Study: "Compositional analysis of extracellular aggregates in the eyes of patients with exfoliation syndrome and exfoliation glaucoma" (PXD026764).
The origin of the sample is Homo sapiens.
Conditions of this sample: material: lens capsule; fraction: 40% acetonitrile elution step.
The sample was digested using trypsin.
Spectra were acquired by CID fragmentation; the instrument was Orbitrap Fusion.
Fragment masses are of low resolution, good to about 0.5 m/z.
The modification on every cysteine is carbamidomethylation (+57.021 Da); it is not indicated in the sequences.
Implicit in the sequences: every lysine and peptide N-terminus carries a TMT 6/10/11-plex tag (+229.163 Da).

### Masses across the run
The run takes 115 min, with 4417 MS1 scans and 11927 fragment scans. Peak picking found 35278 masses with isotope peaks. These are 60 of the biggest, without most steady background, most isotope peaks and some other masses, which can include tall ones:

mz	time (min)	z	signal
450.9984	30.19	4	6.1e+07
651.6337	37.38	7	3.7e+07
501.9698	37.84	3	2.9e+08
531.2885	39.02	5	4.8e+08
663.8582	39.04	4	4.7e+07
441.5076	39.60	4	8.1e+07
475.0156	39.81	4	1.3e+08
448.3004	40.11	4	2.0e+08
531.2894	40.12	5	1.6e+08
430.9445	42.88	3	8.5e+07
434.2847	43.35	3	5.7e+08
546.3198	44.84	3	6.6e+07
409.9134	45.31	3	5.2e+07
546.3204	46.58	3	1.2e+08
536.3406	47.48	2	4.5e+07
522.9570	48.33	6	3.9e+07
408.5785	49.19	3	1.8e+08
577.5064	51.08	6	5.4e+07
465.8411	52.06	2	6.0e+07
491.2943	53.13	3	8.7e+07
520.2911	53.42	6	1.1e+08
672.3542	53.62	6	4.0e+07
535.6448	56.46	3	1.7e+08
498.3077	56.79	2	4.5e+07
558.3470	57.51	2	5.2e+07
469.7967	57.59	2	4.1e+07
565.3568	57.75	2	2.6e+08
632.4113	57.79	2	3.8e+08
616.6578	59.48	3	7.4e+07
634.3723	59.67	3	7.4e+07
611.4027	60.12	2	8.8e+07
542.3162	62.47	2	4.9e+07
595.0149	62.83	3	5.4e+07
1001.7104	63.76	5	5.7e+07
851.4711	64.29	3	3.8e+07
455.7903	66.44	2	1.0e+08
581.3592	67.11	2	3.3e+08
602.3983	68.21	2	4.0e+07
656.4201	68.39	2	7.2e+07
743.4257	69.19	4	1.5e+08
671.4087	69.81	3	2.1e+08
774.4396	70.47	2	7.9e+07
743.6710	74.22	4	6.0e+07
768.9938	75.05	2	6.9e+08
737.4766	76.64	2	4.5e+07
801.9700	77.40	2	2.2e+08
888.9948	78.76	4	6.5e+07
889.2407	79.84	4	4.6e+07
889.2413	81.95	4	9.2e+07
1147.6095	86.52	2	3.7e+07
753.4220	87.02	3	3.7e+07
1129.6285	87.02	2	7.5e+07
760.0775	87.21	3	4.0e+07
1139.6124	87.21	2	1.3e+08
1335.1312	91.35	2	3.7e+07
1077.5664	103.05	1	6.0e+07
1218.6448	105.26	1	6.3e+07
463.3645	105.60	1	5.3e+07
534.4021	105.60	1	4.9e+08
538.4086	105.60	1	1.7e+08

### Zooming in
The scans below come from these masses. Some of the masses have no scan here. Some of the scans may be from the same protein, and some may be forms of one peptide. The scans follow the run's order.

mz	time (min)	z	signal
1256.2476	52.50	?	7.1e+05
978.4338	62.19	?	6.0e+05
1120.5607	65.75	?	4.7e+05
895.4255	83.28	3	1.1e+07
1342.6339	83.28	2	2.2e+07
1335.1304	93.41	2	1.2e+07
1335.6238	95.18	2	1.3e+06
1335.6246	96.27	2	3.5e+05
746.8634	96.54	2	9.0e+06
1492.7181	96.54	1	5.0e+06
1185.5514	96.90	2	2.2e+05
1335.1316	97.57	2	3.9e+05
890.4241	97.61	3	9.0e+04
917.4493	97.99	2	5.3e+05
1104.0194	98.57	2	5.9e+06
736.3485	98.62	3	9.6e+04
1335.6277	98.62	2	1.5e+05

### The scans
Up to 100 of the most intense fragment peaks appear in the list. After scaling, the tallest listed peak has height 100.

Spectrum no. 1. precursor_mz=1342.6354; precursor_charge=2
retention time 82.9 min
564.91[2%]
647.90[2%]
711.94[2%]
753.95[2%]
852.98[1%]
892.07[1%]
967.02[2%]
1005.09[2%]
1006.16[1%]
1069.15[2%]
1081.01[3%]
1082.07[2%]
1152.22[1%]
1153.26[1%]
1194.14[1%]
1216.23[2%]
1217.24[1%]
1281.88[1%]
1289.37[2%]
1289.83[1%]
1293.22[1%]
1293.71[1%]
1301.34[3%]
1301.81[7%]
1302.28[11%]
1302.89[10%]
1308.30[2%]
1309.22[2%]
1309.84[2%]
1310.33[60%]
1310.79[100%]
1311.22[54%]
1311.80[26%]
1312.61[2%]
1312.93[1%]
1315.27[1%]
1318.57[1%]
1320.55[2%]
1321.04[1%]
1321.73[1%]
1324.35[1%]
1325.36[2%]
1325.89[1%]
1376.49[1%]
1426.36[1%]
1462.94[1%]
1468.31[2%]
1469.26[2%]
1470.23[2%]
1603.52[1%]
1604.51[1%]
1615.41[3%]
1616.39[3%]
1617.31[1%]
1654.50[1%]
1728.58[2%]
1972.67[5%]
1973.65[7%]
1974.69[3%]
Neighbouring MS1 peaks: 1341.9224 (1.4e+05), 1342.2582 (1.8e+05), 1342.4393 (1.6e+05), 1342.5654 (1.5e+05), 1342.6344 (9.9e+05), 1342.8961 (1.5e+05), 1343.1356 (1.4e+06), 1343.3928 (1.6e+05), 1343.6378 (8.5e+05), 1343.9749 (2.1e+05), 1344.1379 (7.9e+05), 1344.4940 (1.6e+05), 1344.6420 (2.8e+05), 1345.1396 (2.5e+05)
Candidate: FSTM(ox)PFLFCNINNVCNFASR
Conf.: 0.90
Alternatives: n/a
From: Collagen alpha-1(IV) chain (COL4A1, P02462)
Marked peaks:
753.95	y(6)
967.02	y(8)
1081.01	y(9)
1082.07	y(9) iso1
1308.30	y(11)
1309.22	y(11) iso1
1468.31	y(12)
1469.26	y(12) iso1
1615.41	y(13)
1616.39	y(13) iso1
1728.58	y(14)
1972.67	y(16)
1973.65	y(16) iso1

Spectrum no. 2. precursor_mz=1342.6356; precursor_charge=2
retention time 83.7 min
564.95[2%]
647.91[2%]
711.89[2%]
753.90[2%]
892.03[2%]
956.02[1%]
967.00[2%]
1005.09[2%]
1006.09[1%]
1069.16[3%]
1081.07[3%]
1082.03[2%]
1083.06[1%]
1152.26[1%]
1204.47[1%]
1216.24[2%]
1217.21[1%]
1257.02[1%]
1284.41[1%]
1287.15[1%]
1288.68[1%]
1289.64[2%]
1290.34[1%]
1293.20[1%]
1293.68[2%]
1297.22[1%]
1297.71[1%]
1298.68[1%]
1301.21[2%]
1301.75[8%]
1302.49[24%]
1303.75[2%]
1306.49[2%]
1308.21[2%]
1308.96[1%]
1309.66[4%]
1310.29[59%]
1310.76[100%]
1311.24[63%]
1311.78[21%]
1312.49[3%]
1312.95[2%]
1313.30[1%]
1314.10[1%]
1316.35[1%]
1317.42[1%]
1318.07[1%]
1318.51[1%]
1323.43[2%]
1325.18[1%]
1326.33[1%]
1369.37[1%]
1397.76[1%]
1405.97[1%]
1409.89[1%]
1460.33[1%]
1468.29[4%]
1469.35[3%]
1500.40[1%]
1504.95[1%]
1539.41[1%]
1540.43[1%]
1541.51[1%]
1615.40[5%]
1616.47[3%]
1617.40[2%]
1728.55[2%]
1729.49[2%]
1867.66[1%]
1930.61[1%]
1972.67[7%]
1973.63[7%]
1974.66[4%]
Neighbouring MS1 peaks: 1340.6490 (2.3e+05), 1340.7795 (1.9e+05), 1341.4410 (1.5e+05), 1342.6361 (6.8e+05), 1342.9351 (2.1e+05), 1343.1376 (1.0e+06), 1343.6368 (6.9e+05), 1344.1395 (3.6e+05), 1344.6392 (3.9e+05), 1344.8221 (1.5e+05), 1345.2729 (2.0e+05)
The same precursor as scan 1. The peaks in common include that scan's y(6), y(9), y(11), y(12), y(13) and y(16).
Candidate: FSTM(ox)PFLFCNINNVCNFASR
Conf.: 0.90
Alternatives: n/a
From: Collagen alpha-1(IV) chain (COL4A1, P02462)
Marked peaks:
711.89	b(4)
753.90	y(6)
1069.16	b(7)
1081.07	y(9)
1082.03	y(9) iso1
1308.21	y(11)
1468.29	y(12)
1469.35	y(12) iso1
1615.40	y(13)
1616.47	y(13) iso1
1972.67	y(16)
1973.63	y(16) iso1

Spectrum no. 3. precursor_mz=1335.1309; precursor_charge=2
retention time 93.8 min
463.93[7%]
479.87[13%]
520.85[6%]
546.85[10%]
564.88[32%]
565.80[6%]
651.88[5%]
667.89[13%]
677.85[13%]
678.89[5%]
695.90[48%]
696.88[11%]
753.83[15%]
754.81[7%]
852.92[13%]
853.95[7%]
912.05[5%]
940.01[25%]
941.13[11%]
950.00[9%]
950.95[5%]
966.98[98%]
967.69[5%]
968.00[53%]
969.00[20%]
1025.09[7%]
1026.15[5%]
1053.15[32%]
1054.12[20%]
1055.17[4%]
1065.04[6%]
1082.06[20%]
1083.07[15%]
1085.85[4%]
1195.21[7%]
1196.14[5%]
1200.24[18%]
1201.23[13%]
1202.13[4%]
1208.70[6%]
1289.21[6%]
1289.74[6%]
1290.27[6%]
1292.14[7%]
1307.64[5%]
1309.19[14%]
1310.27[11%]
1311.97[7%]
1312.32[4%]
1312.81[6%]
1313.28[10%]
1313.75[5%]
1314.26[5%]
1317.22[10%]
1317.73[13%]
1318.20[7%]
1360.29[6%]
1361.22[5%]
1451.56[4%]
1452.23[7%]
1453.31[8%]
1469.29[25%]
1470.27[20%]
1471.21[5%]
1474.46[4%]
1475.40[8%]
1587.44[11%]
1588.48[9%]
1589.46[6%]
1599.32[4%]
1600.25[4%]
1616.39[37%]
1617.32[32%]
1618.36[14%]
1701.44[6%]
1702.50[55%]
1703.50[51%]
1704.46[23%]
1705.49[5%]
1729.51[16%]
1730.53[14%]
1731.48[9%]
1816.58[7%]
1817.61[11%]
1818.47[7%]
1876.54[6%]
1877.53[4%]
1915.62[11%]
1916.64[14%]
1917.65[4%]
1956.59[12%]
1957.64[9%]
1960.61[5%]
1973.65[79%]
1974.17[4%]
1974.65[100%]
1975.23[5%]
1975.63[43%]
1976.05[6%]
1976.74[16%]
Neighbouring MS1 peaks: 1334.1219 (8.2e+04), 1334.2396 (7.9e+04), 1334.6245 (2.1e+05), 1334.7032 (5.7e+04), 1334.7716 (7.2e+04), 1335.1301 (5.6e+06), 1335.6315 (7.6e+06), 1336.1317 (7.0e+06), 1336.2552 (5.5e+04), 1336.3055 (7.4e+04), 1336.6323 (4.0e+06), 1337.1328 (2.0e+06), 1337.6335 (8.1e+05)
Candidate: FSTMPFLFCNIN(deam)NVCNFASR
Conf.: 0.60
Alternatives: FSTMPFLFCNINN(deam)VCNFASR (0.30)
Localization is not certain.
From: Collagen alpha-1(IV) chain (COL4A1, P02462)
Marked peaks, taking the likeliest candidate:
463.93	b(2)
479.87	y(4)
546.85	b(3)-H2O
564.88	b(3)
565.80	b(3) iso1
667.89	a(4)
677.85	b(4)-H2O
678.89	b(4)-H2O iso1
695.90	b(4)
696.88	b(4) iso1
852.92	y(7)
853.95	y(7) iso1
912.05	a(6)
940.01	b(6)
941.13	b(6) iso1
950.00	y(8)-NH3
950.95	y(8)-NH3 iso1
966.98	y(8)
1025.09	a(7)
1053.15	b(7)
1054.12	b(7) iso1
1065.04	y(9)-NH3
1082.06	y(9)
1083.07	y(9) iso1
1195.21	y(10)
1196.14	y(10) iso1
1200.24	b(8)
1201.23	b(8) iso1
1292.14	y(11)-NH3
1309.19	y(11)
1310.27	y(11) iso1
1360.29	b(9)
1361.22	b(9) iso1
1452.23	y(12)-NH3
1469.29	y(12)
1470.27	y(12) iso1
1474.46	b(10)
1587.44	b(11)
1588.48	b(11) iso1
1599.32	y(13)-NH3
1600.25	y(13)-NH3 iso1
1616.39	y(13)
1617.32	y(13) iso1
1702.50	b(12)
1703.50	b(12) iso1
1729.51	y(14)
1730.53	y(14) iso1
1816.58	b(13)
1876.54	y(15)
1877.53	y(15) iso1
1915.62	b(14)
1916.64	b(14) iso1
1956.59	y(16)-NH3
1957.64	y(16)-NH3 iso1
1973.65	y(16)

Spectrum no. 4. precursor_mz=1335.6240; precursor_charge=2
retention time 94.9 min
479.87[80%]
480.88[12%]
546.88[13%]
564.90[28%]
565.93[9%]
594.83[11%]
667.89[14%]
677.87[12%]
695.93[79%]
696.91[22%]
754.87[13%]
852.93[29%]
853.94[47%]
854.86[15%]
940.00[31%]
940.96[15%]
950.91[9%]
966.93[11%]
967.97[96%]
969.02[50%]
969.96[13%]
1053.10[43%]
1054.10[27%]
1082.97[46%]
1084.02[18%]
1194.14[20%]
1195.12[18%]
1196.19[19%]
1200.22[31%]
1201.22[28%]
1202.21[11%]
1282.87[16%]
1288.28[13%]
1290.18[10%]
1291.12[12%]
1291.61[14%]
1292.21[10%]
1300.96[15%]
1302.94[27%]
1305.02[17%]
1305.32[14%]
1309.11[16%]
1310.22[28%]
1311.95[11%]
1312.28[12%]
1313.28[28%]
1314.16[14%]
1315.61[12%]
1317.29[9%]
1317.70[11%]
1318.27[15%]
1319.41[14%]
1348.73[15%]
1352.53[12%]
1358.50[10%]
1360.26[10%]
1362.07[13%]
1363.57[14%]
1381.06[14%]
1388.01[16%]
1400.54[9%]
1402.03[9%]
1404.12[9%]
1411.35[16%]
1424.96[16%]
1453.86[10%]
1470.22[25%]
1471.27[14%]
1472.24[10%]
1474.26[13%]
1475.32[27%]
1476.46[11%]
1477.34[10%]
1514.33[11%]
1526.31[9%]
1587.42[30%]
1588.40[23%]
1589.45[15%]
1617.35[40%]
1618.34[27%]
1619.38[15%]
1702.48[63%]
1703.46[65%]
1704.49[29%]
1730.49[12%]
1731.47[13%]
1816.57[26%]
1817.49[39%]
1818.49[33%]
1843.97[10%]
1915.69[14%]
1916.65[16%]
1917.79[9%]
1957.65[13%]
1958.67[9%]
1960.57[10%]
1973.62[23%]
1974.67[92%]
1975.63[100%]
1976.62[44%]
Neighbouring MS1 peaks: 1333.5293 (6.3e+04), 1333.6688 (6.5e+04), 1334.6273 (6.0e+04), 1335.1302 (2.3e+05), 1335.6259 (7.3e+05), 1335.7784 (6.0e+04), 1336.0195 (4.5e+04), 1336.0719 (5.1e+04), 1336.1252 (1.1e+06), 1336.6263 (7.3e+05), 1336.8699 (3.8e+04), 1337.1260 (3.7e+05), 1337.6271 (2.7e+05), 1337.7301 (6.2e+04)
Candidate: FSTMPFLFCNIN(deam)NVCN(deam)FASR
Conf.: 0.50
Alternatives: FSTMPFLFCNINN(deam)VCN(deam)FASR (0.20); FSTMPFLFCNIN(deam)N(deam)VCNFASR (0.15); FSTMPFLFCN(deam)INNVCN(deam)FASR (0.05)
Localization is not certain.
From: Collagen alpha-1(IV) chain (COL4A1, P02462)
Marked peaks, taking the likeliest candidate:
479.87	y(4)
480.88	y(4) iso1
546.88	b(3)-H2O
564.90	b(3)
565.93	b(3) iso1
594.83	y(5)
667.89	a(4)
677.87	b(4)-H2O
695.93	b(4)
696.91	b(4) iso1
754.87	y(6)
853.94	y(7)
854.86	y(7) iso1
940.00	b(6)
940.96	b(6) iso1
967.97	y(8)
969.02	y(8) iso1
1053.10	b(7)
1054.10	b(7) iso1
1082.97	y(9)
1084.02	y(9) iso1
1196.19	y(10)
1200.22	b(8)
1201.22	b(8) iso1
1310.22	y(11)
1360.26	b(9)
1470.22	y(12)
1471.27	y(12) iso1
1474.26	b(10)
1587.42	b(11)
1588.40	b(11) iso1
1617.35	y(13)
1618.34	y(13) iso1
1702.48	b(12)
1703.46	b(12) iso1
1730.49	y(14)
1731.47	y(14) iso1
1816.57	b(13)
1915.69	b(14)
1916.65	b(14) iso1
1974.67	y(16)
1975.63	y(16) iso1

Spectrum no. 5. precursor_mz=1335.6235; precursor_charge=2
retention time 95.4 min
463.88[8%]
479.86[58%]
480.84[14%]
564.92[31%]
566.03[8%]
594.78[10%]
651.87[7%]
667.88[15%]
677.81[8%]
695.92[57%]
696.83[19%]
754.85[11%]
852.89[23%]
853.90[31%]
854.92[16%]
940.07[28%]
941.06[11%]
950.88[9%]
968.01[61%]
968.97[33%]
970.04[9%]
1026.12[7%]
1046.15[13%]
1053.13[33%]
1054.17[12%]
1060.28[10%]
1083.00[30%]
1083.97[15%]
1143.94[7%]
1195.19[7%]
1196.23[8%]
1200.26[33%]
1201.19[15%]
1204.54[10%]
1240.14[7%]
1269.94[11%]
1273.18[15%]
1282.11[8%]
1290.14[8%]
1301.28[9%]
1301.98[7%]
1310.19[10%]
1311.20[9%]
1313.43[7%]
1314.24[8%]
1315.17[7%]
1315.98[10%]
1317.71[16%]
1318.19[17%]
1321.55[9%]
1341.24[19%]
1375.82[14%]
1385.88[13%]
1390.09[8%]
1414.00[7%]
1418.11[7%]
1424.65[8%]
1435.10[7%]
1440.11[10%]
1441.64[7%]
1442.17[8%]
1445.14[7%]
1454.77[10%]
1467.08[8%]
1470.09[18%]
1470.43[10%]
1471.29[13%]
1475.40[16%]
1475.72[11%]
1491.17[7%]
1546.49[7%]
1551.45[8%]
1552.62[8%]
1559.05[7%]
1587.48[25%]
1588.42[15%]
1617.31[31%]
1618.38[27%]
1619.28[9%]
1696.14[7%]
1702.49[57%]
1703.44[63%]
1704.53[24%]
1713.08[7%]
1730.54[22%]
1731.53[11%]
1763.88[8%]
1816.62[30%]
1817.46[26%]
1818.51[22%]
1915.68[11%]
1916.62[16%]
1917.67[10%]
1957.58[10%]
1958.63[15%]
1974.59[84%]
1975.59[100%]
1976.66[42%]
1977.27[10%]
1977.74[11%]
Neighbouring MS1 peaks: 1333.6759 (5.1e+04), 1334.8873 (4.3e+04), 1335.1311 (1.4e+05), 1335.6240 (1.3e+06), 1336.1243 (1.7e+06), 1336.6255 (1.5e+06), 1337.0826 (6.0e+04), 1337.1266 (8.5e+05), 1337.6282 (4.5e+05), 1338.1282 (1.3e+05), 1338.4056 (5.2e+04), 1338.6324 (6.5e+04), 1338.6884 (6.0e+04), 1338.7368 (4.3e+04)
Candidate: FSTMPFLFCNIN(deam)NVCN(deam)FASR
Conf.: 0.60
Alternatives: FSTMPFLFCNINN(deam)VCN(deam)FASR (0.20); FSTMPFLFCN(deam)INNVCN(deam)FASR (0.10); FSTMPFLFCNIN(deam)N(deam)VCNFASR (0.05)
Localization is not certain.
From: Collagen alpha-1(IV) chain (COL4A1, P02462)
Marked peaks, taking the likeliest candidate:
463.88	b(2)
479.86	y(4)
480.84	y(4) iso1
564.92	b(3)
566.03	b(3) iso1
594.78	y(5)
667.88	a(4)
695.92	b(4)
696.83	b(4) iso1
754.85	y(6)
853.90	y(7)
854.92	y(7) iso1
940.07	b(6)
941.06	b(6) iso1
968.01	y(8)
968.97	y(8) iso1
1053.13	b(7)
1054.17	b(7) iso1
1083.00	y(9)
1083.97	y(9) iso1
1196.23	y(10)
1200.26	b(8)
1201.19	b(8) iso1
1310.19	y(11)
1311.20	y(11) iso1
1470.43	y(12)
1587.48	b(11)
1588.42	b(11) iso1
1617.31	y(13)
1618.38	y(13) iso1
1702.49	b(12)
1703.44	b(12) iso1
1730.54	y(14)
1731.53	y(14) iso1
1816.62	b(13)
1817.46	b(13) iso1
1915.68	b(14)
1916.62	b(14) iso1
1957.58	y(16)-NH3
1958.63	y(16)-NH3 iso1
1974.59	y(16)
1975.59	y(16) iso1

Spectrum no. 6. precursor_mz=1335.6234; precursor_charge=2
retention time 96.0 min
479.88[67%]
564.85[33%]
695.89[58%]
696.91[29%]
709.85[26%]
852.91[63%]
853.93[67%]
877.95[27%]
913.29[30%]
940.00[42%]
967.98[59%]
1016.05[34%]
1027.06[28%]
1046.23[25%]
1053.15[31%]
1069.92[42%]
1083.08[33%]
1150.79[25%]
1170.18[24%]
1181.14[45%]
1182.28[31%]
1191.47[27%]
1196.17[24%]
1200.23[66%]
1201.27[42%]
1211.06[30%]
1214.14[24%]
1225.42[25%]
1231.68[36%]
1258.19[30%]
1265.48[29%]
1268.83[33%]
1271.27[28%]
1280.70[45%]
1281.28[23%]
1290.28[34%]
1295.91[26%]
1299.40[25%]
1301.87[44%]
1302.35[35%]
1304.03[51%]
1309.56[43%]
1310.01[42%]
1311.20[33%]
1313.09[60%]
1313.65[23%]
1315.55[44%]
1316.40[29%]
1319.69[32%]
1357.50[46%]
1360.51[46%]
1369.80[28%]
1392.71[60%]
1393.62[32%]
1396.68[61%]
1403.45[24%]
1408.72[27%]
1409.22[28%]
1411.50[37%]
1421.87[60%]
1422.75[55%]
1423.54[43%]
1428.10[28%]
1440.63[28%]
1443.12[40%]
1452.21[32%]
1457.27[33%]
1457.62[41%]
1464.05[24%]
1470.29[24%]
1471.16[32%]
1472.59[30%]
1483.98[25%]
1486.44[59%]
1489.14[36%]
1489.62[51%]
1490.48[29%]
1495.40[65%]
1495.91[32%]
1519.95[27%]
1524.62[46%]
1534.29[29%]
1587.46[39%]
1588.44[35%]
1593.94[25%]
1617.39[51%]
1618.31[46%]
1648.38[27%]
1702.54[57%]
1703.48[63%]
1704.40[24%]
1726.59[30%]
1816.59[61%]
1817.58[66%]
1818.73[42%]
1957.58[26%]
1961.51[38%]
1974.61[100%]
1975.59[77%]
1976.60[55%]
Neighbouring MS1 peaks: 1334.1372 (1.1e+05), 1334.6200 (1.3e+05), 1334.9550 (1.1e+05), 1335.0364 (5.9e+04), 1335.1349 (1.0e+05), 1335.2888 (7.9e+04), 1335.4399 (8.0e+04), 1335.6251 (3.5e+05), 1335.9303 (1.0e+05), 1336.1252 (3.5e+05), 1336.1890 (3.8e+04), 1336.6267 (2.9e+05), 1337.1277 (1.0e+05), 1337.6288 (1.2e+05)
Candidate: FSTMPFLFCNIN(deam)N(deam)VCNFASR
Conf.: 0.45
Alternatives: FSTMPFLFCNINN(deam)VCN(deam)FASR (0.25); FSTMPFLFCNIN(deam)NVCN(deam)FASR (0.25)
Localization is not certain.
From: Collagen alpha-1(IV) chain (COL4A1, P02462)
Marked peaks, taking the likeliest candidate:
479.88	y(4)
564.85	b(3)
695.89	b(4)
696.91	b(4) iso1
852.91	y(7)
940.00	b(6)
967.98	y(8)
1053.15	b(7)
1083.08	y(9)
1196.17	y(10)
1200.23	b(8)
1201.27	b(8) iso1
1360.51	b(9)
1470.29	y(12)
1587.46	b(11)
1588.44	b(11) iso1
1617.39	y(13)
1618.31	y(13) iso1
1702.54	b(12)
1703.48	b(12) iso1
1957.58	y(16)-NH3
1974.61	y(16)
1975.59	y(16) iso1

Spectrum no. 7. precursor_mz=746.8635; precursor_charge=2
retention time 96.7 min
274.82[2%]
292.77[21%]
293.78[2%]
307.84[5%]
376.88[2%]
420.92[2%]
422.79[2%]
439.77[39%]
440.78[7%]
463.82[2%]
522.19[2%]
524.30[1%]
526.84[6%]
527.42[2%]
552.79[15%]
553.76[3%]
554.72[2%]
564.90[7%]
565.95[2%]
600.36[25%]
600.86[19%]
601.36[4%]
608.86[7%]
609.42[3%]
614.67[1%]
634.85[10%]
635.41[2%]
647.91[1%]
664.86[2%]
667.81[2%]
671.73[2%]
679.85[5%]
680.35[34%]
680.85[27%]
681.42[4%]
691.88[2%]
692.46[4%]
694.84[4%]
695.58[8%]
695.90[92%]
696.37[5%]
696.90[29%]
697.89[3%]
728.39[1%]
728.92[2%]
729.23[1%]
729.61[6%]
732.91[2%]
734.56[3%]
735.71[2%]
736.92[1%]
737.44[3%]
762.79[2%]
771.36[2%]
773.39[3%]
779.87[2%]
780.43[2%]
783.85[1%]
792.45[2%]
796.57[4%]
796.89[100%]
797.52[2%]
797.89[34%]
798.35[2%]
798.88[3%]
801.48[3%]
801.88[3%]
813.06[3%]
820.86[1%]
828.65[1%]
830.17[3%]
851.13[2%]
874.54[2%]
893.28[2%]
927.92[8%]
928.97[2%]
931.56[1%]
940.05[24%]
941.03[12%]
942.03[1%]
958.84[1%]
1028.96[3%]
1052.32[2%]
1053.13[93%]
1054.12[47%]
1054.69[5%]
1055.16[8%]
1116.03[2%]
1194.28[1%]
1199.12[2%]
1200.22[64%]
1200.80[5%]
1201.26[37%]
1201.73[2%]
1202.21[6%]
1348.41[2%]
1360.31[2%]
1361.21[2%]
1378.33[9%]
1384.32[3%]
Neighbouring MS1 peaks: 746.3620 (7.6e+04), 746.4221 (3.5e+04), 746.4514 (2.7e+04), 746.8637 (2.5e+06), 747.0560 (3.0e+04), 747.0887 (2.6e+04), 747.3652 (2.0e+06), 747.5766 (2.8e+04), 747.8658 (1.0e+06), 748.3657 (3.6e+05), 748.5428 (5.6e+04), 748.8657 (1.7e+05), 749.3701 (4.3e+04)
Candidate: FSTMPFLFCN
Conf.: 0.99
Alternatives: n/a
From: Collagen alpha-1(IV) chain (COL4A1, P02462)
Marked peaks:
292.77	y(2)
376.88	b(1)
439.77	y(3)
440.78	y(3) iso1
552.79	y(4)
553.76	y(4) iso1
564.90	b(3)
565.95	b(3) iso1
695.90	b(4)
737.44	p-H2O^2
779.87	y(6)-NH3
796.89	y(6)
927.92	y(7)
928.97	y(7) iso1
940.05	b(6)
941.03	b(6) iso1
1028.96	y(8)
1053.13	b(7)
1054.12	b(7) iso1
1200.22	b(8)
1360.31	b(9)
1361.21	b(9) iso1

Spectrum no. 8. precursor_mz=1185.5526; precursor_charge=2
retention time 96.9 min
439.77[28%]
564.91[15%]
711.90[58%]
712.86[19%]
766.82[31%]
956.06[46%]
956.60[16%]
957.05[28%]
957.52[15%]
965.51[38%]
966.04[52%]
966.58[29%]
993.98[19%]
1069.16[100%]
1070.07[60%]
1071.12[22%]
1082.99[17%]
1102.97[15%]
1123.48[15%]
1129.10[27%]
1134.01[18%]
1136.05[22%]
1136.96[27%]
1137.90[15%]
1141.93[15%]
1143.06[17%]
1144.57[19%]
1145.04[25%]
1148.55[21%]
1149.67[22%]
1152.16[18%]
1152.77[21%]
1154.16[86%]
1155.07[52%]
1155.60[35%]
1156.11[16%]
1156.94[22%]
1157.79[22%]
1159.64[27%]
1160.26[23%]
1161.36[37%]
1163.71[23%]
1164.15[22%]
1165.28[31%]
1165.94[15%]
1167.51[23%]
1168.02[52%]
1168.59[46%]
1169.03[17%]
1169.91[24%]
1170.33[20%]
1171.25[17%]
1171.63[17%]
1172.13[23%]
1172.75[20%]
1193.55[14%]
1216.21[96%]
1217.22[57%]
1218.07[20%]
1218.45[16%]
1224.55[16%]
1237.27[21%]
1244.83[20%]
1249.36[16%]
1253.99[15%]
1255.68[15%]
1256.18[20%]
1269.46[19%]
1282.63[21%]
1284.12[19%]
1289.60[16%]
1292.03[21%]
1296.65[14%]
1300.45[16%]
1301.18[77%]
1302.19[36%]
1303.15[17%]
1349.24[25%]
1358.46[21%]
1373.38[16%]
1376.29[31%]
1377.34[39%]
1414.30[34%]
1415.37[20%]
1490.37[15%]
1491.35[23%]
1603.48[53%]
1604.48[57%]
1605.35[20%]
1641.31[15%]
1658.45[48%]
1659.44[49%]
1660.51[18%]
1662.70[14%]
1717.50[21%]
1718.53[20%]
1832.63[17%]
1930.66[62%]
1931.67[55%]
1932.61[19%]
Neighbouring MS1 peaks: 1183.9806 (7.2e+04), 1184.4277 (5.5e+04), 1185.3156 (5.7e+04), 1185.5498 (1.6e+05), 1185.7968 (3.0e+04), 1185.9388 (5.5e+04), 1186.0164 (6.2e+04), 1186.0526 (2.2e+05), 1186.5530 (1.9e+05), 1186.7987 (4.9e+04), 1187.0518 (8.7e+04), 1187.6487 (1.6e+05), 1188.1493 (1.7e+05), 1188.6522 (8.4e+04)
Against scan 1, this peptide measures about 314.17 Da lighter. Shifted by that mass: scan 1's y(6) to 439.77 (y(3) here), y(9) to 766.82 (y(6) here), y(11) to 993.98 (y(8) here), y(12) to 1154.16 (y(9) here), y(13) to 1301.18 (y(10) here).
Candidate: FSTM(ox)PFLFCNINNVCNF
Conf.: 0.98
Alternatives: n/a
From: Collagen alpha-1(IV) chain (COL4A1, P02462)
Marked peaks:
439.77	y(3)
564.91	b(3)
711.90	b(4)
712.86	b(4) iso1
766.82	y(6)
956.06	b(6)
993.98	y(8)
1069.16	b(7)
1070.07	b(7) iso1
1154.16	y(9)
1155.07	y(9) iso1
1216.21	b(8)
1217.22	b(8) iso1
1301.18	y(10)
1302.19	y(10) iso1
1376.29	b(9)
1414.30	y(11)
1415.37	y(11) iso1
1490.37	b(10)
1603.48	b(11)
1604.48	b(11) iso1
1658.45	y(13)
1659.44	y(13) iso1
1717.50	b(12)
1718.53	b(12) iso1
1930.66	b(14)
1931.67	b(14) iso1

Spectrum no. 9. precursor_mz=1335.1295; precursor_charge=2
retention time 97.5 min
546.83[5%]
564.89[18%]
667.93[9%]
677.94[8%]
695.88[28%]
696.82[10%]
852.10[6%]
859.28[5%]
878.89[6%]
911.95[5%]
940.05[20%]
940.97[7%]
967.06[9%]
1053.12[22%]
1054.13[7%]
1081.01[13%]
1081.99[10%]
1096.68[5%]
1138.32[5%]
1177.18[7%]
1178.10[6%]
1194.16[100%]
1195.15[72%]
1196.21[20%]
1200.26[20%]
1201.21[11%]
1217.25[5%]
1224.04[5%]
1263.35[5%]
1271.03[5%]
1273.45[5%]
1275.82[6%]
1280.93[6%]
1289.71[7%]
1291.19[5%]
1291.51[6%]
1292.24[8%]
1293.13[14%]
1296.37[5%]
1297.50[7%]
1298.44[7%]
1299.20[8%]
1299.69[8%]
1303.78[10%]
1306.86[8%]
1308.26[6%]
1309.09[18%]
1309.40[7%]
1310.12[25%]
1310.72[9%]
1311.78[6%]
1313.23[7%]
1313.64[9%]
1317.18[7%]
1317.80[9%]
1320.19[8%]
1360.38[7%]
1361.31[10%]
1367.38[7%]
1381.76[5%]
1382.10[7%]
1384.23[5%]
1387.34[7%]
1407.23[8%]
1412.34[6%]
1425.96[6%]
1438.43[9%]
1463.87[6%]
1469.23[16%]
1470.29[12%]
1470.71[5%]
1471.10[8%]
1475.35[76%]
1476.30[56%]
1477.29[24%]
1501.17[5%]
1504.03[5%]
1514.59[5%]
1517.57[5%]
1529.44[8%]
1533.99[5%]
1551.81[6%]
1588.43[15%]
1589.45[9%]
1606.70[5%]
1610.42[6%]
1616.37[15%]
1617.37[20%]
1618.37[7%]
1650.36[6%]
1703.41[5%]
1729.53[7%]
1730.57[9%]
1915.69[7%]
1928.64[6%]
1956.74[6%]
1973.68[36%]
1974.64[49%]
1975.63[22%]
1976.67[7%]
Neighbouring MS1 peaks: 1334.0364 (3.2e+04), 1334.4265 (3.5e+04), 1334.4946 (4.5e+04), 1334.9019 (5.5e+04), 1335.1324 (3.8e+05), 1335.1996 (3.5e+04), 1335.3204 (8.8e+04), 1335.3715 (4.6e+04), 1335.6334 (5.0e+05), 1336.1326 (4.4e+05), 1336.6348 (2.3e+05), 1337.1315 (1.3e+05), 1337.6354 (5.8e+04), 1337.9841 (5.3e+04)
Compared with scan 7, the neutral mass is about 1176.53 Da heavier. Recurring here: scan 7's b(3), b(4), b(6), b(7), b(8) and b(9). Moved by the same mass: scan 7's y(2) to 1469.23 (y(12) here), y(3) to 1616.37 (y(13) here), y(4) to 1729.53 (y(14) here), y(6) to 1973.68 (y(16) here).
Candidate: FSTMPFLFCN(deam)INNVCNFASR
Conf.: 0.98
Alternatives: n/a
From: Collagen alpha-1(IV) chain (COL4A1, P02462)
Marked peaks:
546.83	b(3)-H2O
564.89	b(3)
667.93	a(4)
677.94	b(4)-H2O
695.88	b(4)
696.82	b(4) iso1
940.05	b(6)
940.97	b(6) iso1
967.06	y(8)
1053.12	b(7)
1054.13	b(7) iso1
1081.01	y(9)
1081.99	y(9) iso1
1177.18	y(10)-NH3
1178.10	y(10)-NH3 iso1
1194.16	y(10)
1195.15	y(10) iso1
1200.26	b(8)
1201.21	b(8) iso1
1291.19	y(11)-H2O
1292.24	y(11)-NH3
1309.40	y(11)
1360.38	b(9)
1469.23	y(12)
1470.29	y(12) iso1
1475.35	b(10)
1476.30	b(10) iso1
1588.43	b(11)
1589.45	b(11) iso1
1616.37	y(13)
1729.53	y(14)
1915.69	b(14)
1973.68	y(16)
1974.64	y(16) iso1

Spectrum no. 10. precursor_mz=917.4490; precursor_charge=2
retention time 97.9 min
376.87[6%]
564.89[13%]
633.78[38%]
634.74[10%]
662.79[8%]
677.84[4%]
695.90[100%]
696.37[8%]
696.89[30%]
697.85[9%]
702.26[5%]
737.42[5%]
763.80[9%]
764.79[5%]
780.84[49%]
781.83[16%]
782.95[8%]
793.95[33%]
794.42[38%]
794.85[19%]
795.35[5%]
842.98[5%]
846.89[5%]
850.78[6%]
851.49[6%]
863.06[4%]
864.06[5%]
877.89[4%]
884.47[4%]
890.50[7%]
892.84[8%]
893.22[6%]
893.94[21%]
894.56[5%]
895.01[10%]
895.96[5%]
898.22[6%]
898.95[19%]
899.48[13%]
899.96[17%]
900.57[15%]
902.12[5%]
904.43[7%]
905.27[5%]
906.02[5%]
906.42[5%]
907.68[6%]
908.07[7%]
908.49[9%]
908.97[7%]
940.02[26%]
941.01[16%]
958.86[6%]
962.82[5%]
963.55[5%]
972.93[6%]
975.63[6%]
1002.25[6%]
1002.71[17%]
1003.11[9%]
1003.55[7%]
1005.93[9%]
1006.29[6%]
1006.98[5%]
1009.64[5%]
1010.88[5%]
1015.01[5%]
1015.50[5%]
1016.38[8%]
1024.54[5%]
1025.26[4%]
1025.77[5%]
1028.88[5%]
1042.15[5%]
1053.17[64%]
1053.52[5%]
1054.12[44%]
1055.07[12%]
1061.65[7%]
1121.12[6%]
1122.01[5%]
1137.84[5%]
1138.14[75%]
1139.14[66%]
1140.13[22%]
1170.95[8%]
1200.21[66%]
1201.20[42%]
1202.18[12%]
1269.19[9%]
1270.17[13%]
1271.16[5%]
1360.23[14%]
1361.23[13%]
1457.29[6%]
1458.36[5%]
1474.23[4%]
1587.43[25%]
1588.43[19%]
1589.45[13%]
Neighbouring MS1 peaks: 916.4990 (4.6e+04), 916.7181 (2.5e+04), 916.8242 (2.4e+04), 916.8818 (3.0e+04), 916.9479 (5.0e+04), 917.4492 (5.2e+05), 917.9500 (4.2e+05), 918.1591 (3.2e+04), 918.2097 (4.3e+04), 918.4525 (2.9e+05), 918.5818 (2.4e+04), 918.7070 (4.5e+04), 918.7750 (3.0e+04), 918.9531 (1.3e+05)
Relative to scan 7, this peptide measures about 341.17 Da heavier. The peaks in common include that scan's b(1), b(3), b(4), b(6), b(7), b(8) and b(9). Moved by the same mass: that scan's y(2) to 633.78 (y(5) here), y(3) to 780.84 (y(6) here), y(4) to 893.94 (y(7) here), y(6) to 1138.14 (y(9) here), y(7) to 1269.19 (y(10) here).
Candidate: FSTMPFLFCNINN
Conf.: 0.99
Alternatives: n/a
From: Collagen alpha-1(IV) chain (COL4A1, P02462)
Marked peaks:
376.87	b(1)
564.89	b(3)
633.78	y(5)
634.74	y(5) iso1
695.90	b(4)
780.84	y(6)
781.83	y(6) iso1
893.94	y(7)
908.07	p-H2O^2
940.02	b(6)
941.01	b(6) iso1
1053.17	b(7)
1121.12	y(9)-NH3
1122.01	y(9)-NH3 iso1
1138.14	y(9)
1139.14	y(9) iso1
1200.21	b(8)
1201.20	b(8) iso1
1269.19	y(10)
1360.23	b(9)
1361.23	b(9) iso1
1474.23	b(10)
1587.43	b(11)
1588.43	b(11) iso1

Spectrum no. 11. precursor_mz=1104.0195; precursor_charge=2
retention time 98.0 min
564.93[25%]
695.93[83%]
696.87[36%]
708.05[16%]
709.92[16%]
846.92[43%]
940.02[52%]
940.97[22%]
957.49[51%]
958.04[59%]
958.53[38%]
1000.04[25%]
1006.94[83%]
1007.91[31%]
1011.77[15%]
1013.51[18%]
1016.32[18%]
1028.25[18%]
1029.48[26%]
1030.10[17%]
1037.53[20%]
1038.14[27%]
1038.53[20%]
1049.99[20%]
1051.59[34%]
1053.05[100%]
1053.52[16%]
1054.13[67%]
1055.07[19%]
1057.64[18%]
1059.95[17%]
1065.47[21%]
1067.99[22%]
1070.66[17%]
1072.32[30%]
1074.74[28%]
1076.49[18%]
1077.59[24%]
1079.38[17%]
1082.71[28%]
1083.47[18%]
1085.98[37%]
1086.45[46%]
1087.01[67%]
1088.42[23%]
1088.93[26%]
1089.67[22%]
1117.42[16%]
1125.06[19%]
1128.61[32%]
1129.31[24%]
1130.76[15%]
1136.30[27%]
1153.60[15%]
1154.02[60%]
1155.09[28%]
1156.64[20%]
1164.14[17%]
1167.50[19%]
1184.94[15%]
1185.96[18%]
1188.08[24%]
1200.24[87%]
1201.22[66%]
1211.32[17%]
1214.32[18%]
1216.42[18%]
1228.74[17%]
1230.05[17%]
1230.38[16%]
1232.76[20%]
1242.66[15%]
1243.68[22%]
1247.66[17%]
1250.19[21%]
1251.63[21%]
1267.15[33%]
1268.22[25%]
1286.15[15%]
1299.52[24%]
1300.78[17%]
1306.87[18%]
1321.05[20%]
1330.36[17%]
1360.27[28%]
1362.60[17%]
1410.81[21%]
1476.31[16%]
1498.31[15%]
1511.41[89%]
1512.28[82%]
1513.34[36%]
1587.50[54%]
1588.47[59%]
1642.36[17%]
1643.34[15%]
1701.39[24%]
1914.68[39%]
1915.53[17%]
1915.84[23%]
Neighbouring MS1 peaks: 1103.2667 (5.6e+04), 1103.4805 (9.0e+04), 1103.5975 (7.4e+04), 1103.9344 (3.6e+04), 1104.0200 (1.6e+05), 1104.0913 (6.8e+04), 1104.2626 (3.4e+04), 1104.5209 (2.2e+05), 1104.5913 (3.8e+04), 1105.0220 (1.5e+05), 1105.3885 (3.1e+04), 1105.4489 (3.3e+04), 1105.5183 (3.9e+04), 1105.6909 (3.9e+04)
Relative to scan 10, this peptide measures about 373.14 Da heavier. Recurring here: that scan's b(3), b(4), b(6), b(8), b(9) and b(11). Shifted by that mass: that scan's y(5) to 1006.94 (y(8) here), y(6) to 1154.02 (y(9) here), y(7) to 1267.15 (y(10) here), y(9) to 1511.41 (y(12) here), y(10) to 1642.36 (y(13) here).
Candidate: FSTMPFLFCNINNVCN
Conf.: 0.99
Alternatives: n/a
From: Collagen alpha-1(IV) chain (COL4A1, P02462)
Marked peaks:
564.93	b(3)
695.93	b(4)
696.87	b(4) iso1
846.92	y(7)
940.02	b(6)
940.97	b(6) iso1
1006.94	y(8)
1007.91	y(8) iso1
1154.02	y(9)
1155.09	y(9) iso1
1200.24	b(8)
1201.22	b(8) iso1
1250.19	y(10)-NH3
1267.15	y(10)
1268.22	y(10) iso1
1360.27	b(9)
1511.41	y(12)
1512.28	y(12) iso1
1587.50	b(11)
1588.47	b(11) iso1
1642.36	y(13)
1643.34	y(13) iso1
1701.39	b(12)
1914.68	b(14)
1915.53	b(14) iso1

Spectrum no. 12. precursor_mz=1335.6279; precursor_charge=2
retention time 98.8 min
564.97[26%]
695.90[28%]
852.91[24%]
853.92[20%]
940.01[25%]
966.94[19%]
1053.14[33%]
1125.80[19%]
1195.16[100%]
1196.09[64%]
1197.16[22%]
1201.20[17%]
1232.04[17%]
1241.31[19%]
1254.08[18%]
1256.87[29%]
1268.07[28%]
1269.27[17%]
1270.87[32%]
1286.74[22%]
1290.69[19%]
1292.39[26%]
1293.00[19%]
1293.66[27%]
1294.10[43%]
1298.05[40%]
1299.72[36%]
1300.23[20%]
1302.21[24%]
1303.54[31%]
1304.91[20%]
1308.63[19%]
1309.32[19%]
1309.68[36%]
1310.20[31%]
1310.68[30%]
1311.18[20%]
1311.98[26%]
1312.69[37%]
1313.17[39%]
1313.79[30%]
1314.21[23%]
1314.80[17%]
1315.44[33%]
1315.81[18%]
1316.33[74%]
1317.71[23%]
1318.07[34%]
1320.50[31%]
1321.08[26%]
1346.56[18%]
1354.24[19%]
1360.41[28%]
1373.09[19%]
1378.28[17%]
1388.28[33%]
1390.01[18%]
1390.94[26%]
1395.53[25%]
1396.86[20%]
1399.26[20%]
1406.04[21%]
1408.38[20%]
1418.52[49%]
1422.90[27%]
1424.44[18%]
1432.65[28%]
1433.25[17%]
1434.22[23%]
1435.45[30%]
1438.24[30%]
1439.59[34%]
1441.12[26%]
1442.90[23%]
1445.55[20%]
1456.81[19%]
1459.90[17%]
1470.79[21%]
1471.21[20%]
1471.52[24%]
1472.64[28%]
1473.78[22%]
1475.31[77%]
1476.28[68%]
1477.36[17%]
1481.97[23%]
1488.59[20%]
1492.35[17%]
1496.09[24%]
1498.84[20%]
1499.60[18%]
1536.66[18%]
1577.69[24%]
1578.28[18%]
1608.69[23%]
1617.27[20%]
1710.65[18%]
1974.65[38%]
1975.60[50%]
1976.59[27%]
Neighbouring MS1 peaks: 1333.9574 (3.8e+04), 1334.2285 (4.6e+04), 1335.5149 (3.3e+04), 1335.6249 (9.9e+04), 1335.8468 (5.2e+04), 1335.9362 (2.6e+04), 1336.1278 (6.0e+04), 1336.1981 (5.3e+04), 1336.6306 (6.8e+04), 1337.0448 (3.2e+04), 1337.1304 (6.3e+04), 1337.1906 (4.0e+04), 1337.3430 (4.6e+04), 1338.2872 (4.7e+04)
Candidate: unidentified

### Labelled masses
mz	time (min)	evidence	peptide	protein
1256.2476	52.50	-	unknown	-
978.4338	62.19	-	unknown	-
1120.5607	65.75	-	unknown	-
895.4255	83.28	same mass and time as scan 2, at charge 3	FSTM(ox)PFLFCNINNVCNFASR	COL4A1
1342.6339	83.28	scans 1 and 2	FSTM(ox)PFLFCNINNVCNFASR	COL4A1
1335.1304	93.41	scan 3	FSTMPFLFCNIN(deam)NVCNFASR (site uncertain)	COL4A1
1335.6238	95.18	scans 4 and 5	FSTMPFLFCNIN(deam)NVCN(deam)FASR (site uncertain)	COL4A1
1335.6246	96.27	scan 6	FSTMPFLFCNIN(deam)N(deam)VCNFASR (site uncertain)	COL4A1
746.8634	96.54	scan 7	FSTMPFLFCN	COL4A1
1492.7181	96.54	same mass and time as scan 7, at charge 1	FSTMPFLFCN	COL4A1
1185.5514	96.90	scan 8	FSTM(ox)PFLFCNINNVCNF	COL4A1
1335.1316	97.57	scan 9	FSTMPFLFCN(deam)INNVCNFASR	COL4A1
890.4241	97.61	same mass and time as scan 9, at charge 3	FSTMPFLFCN(deam)INNVCNFASR	COL4A1
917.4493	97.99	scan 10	FSTMPFLFCNINN	COL4A1
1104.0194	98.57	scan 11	FSTMPFLFCNINNVCN	COL4A1
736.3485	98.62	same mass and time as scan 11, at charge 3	FSTMPFLFCNINNVCN	COL4A1
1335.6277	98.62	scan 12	unknown	-

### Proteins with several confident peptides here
- Scans 1, 2, 3, 4, 5, 6, 7, 8, 9, 10 and 11: 5 peptides of Collagen alpha-1(IV) chain (COL4A1, P02462). These scans cover residues 1497-1516 of its 1669 residues.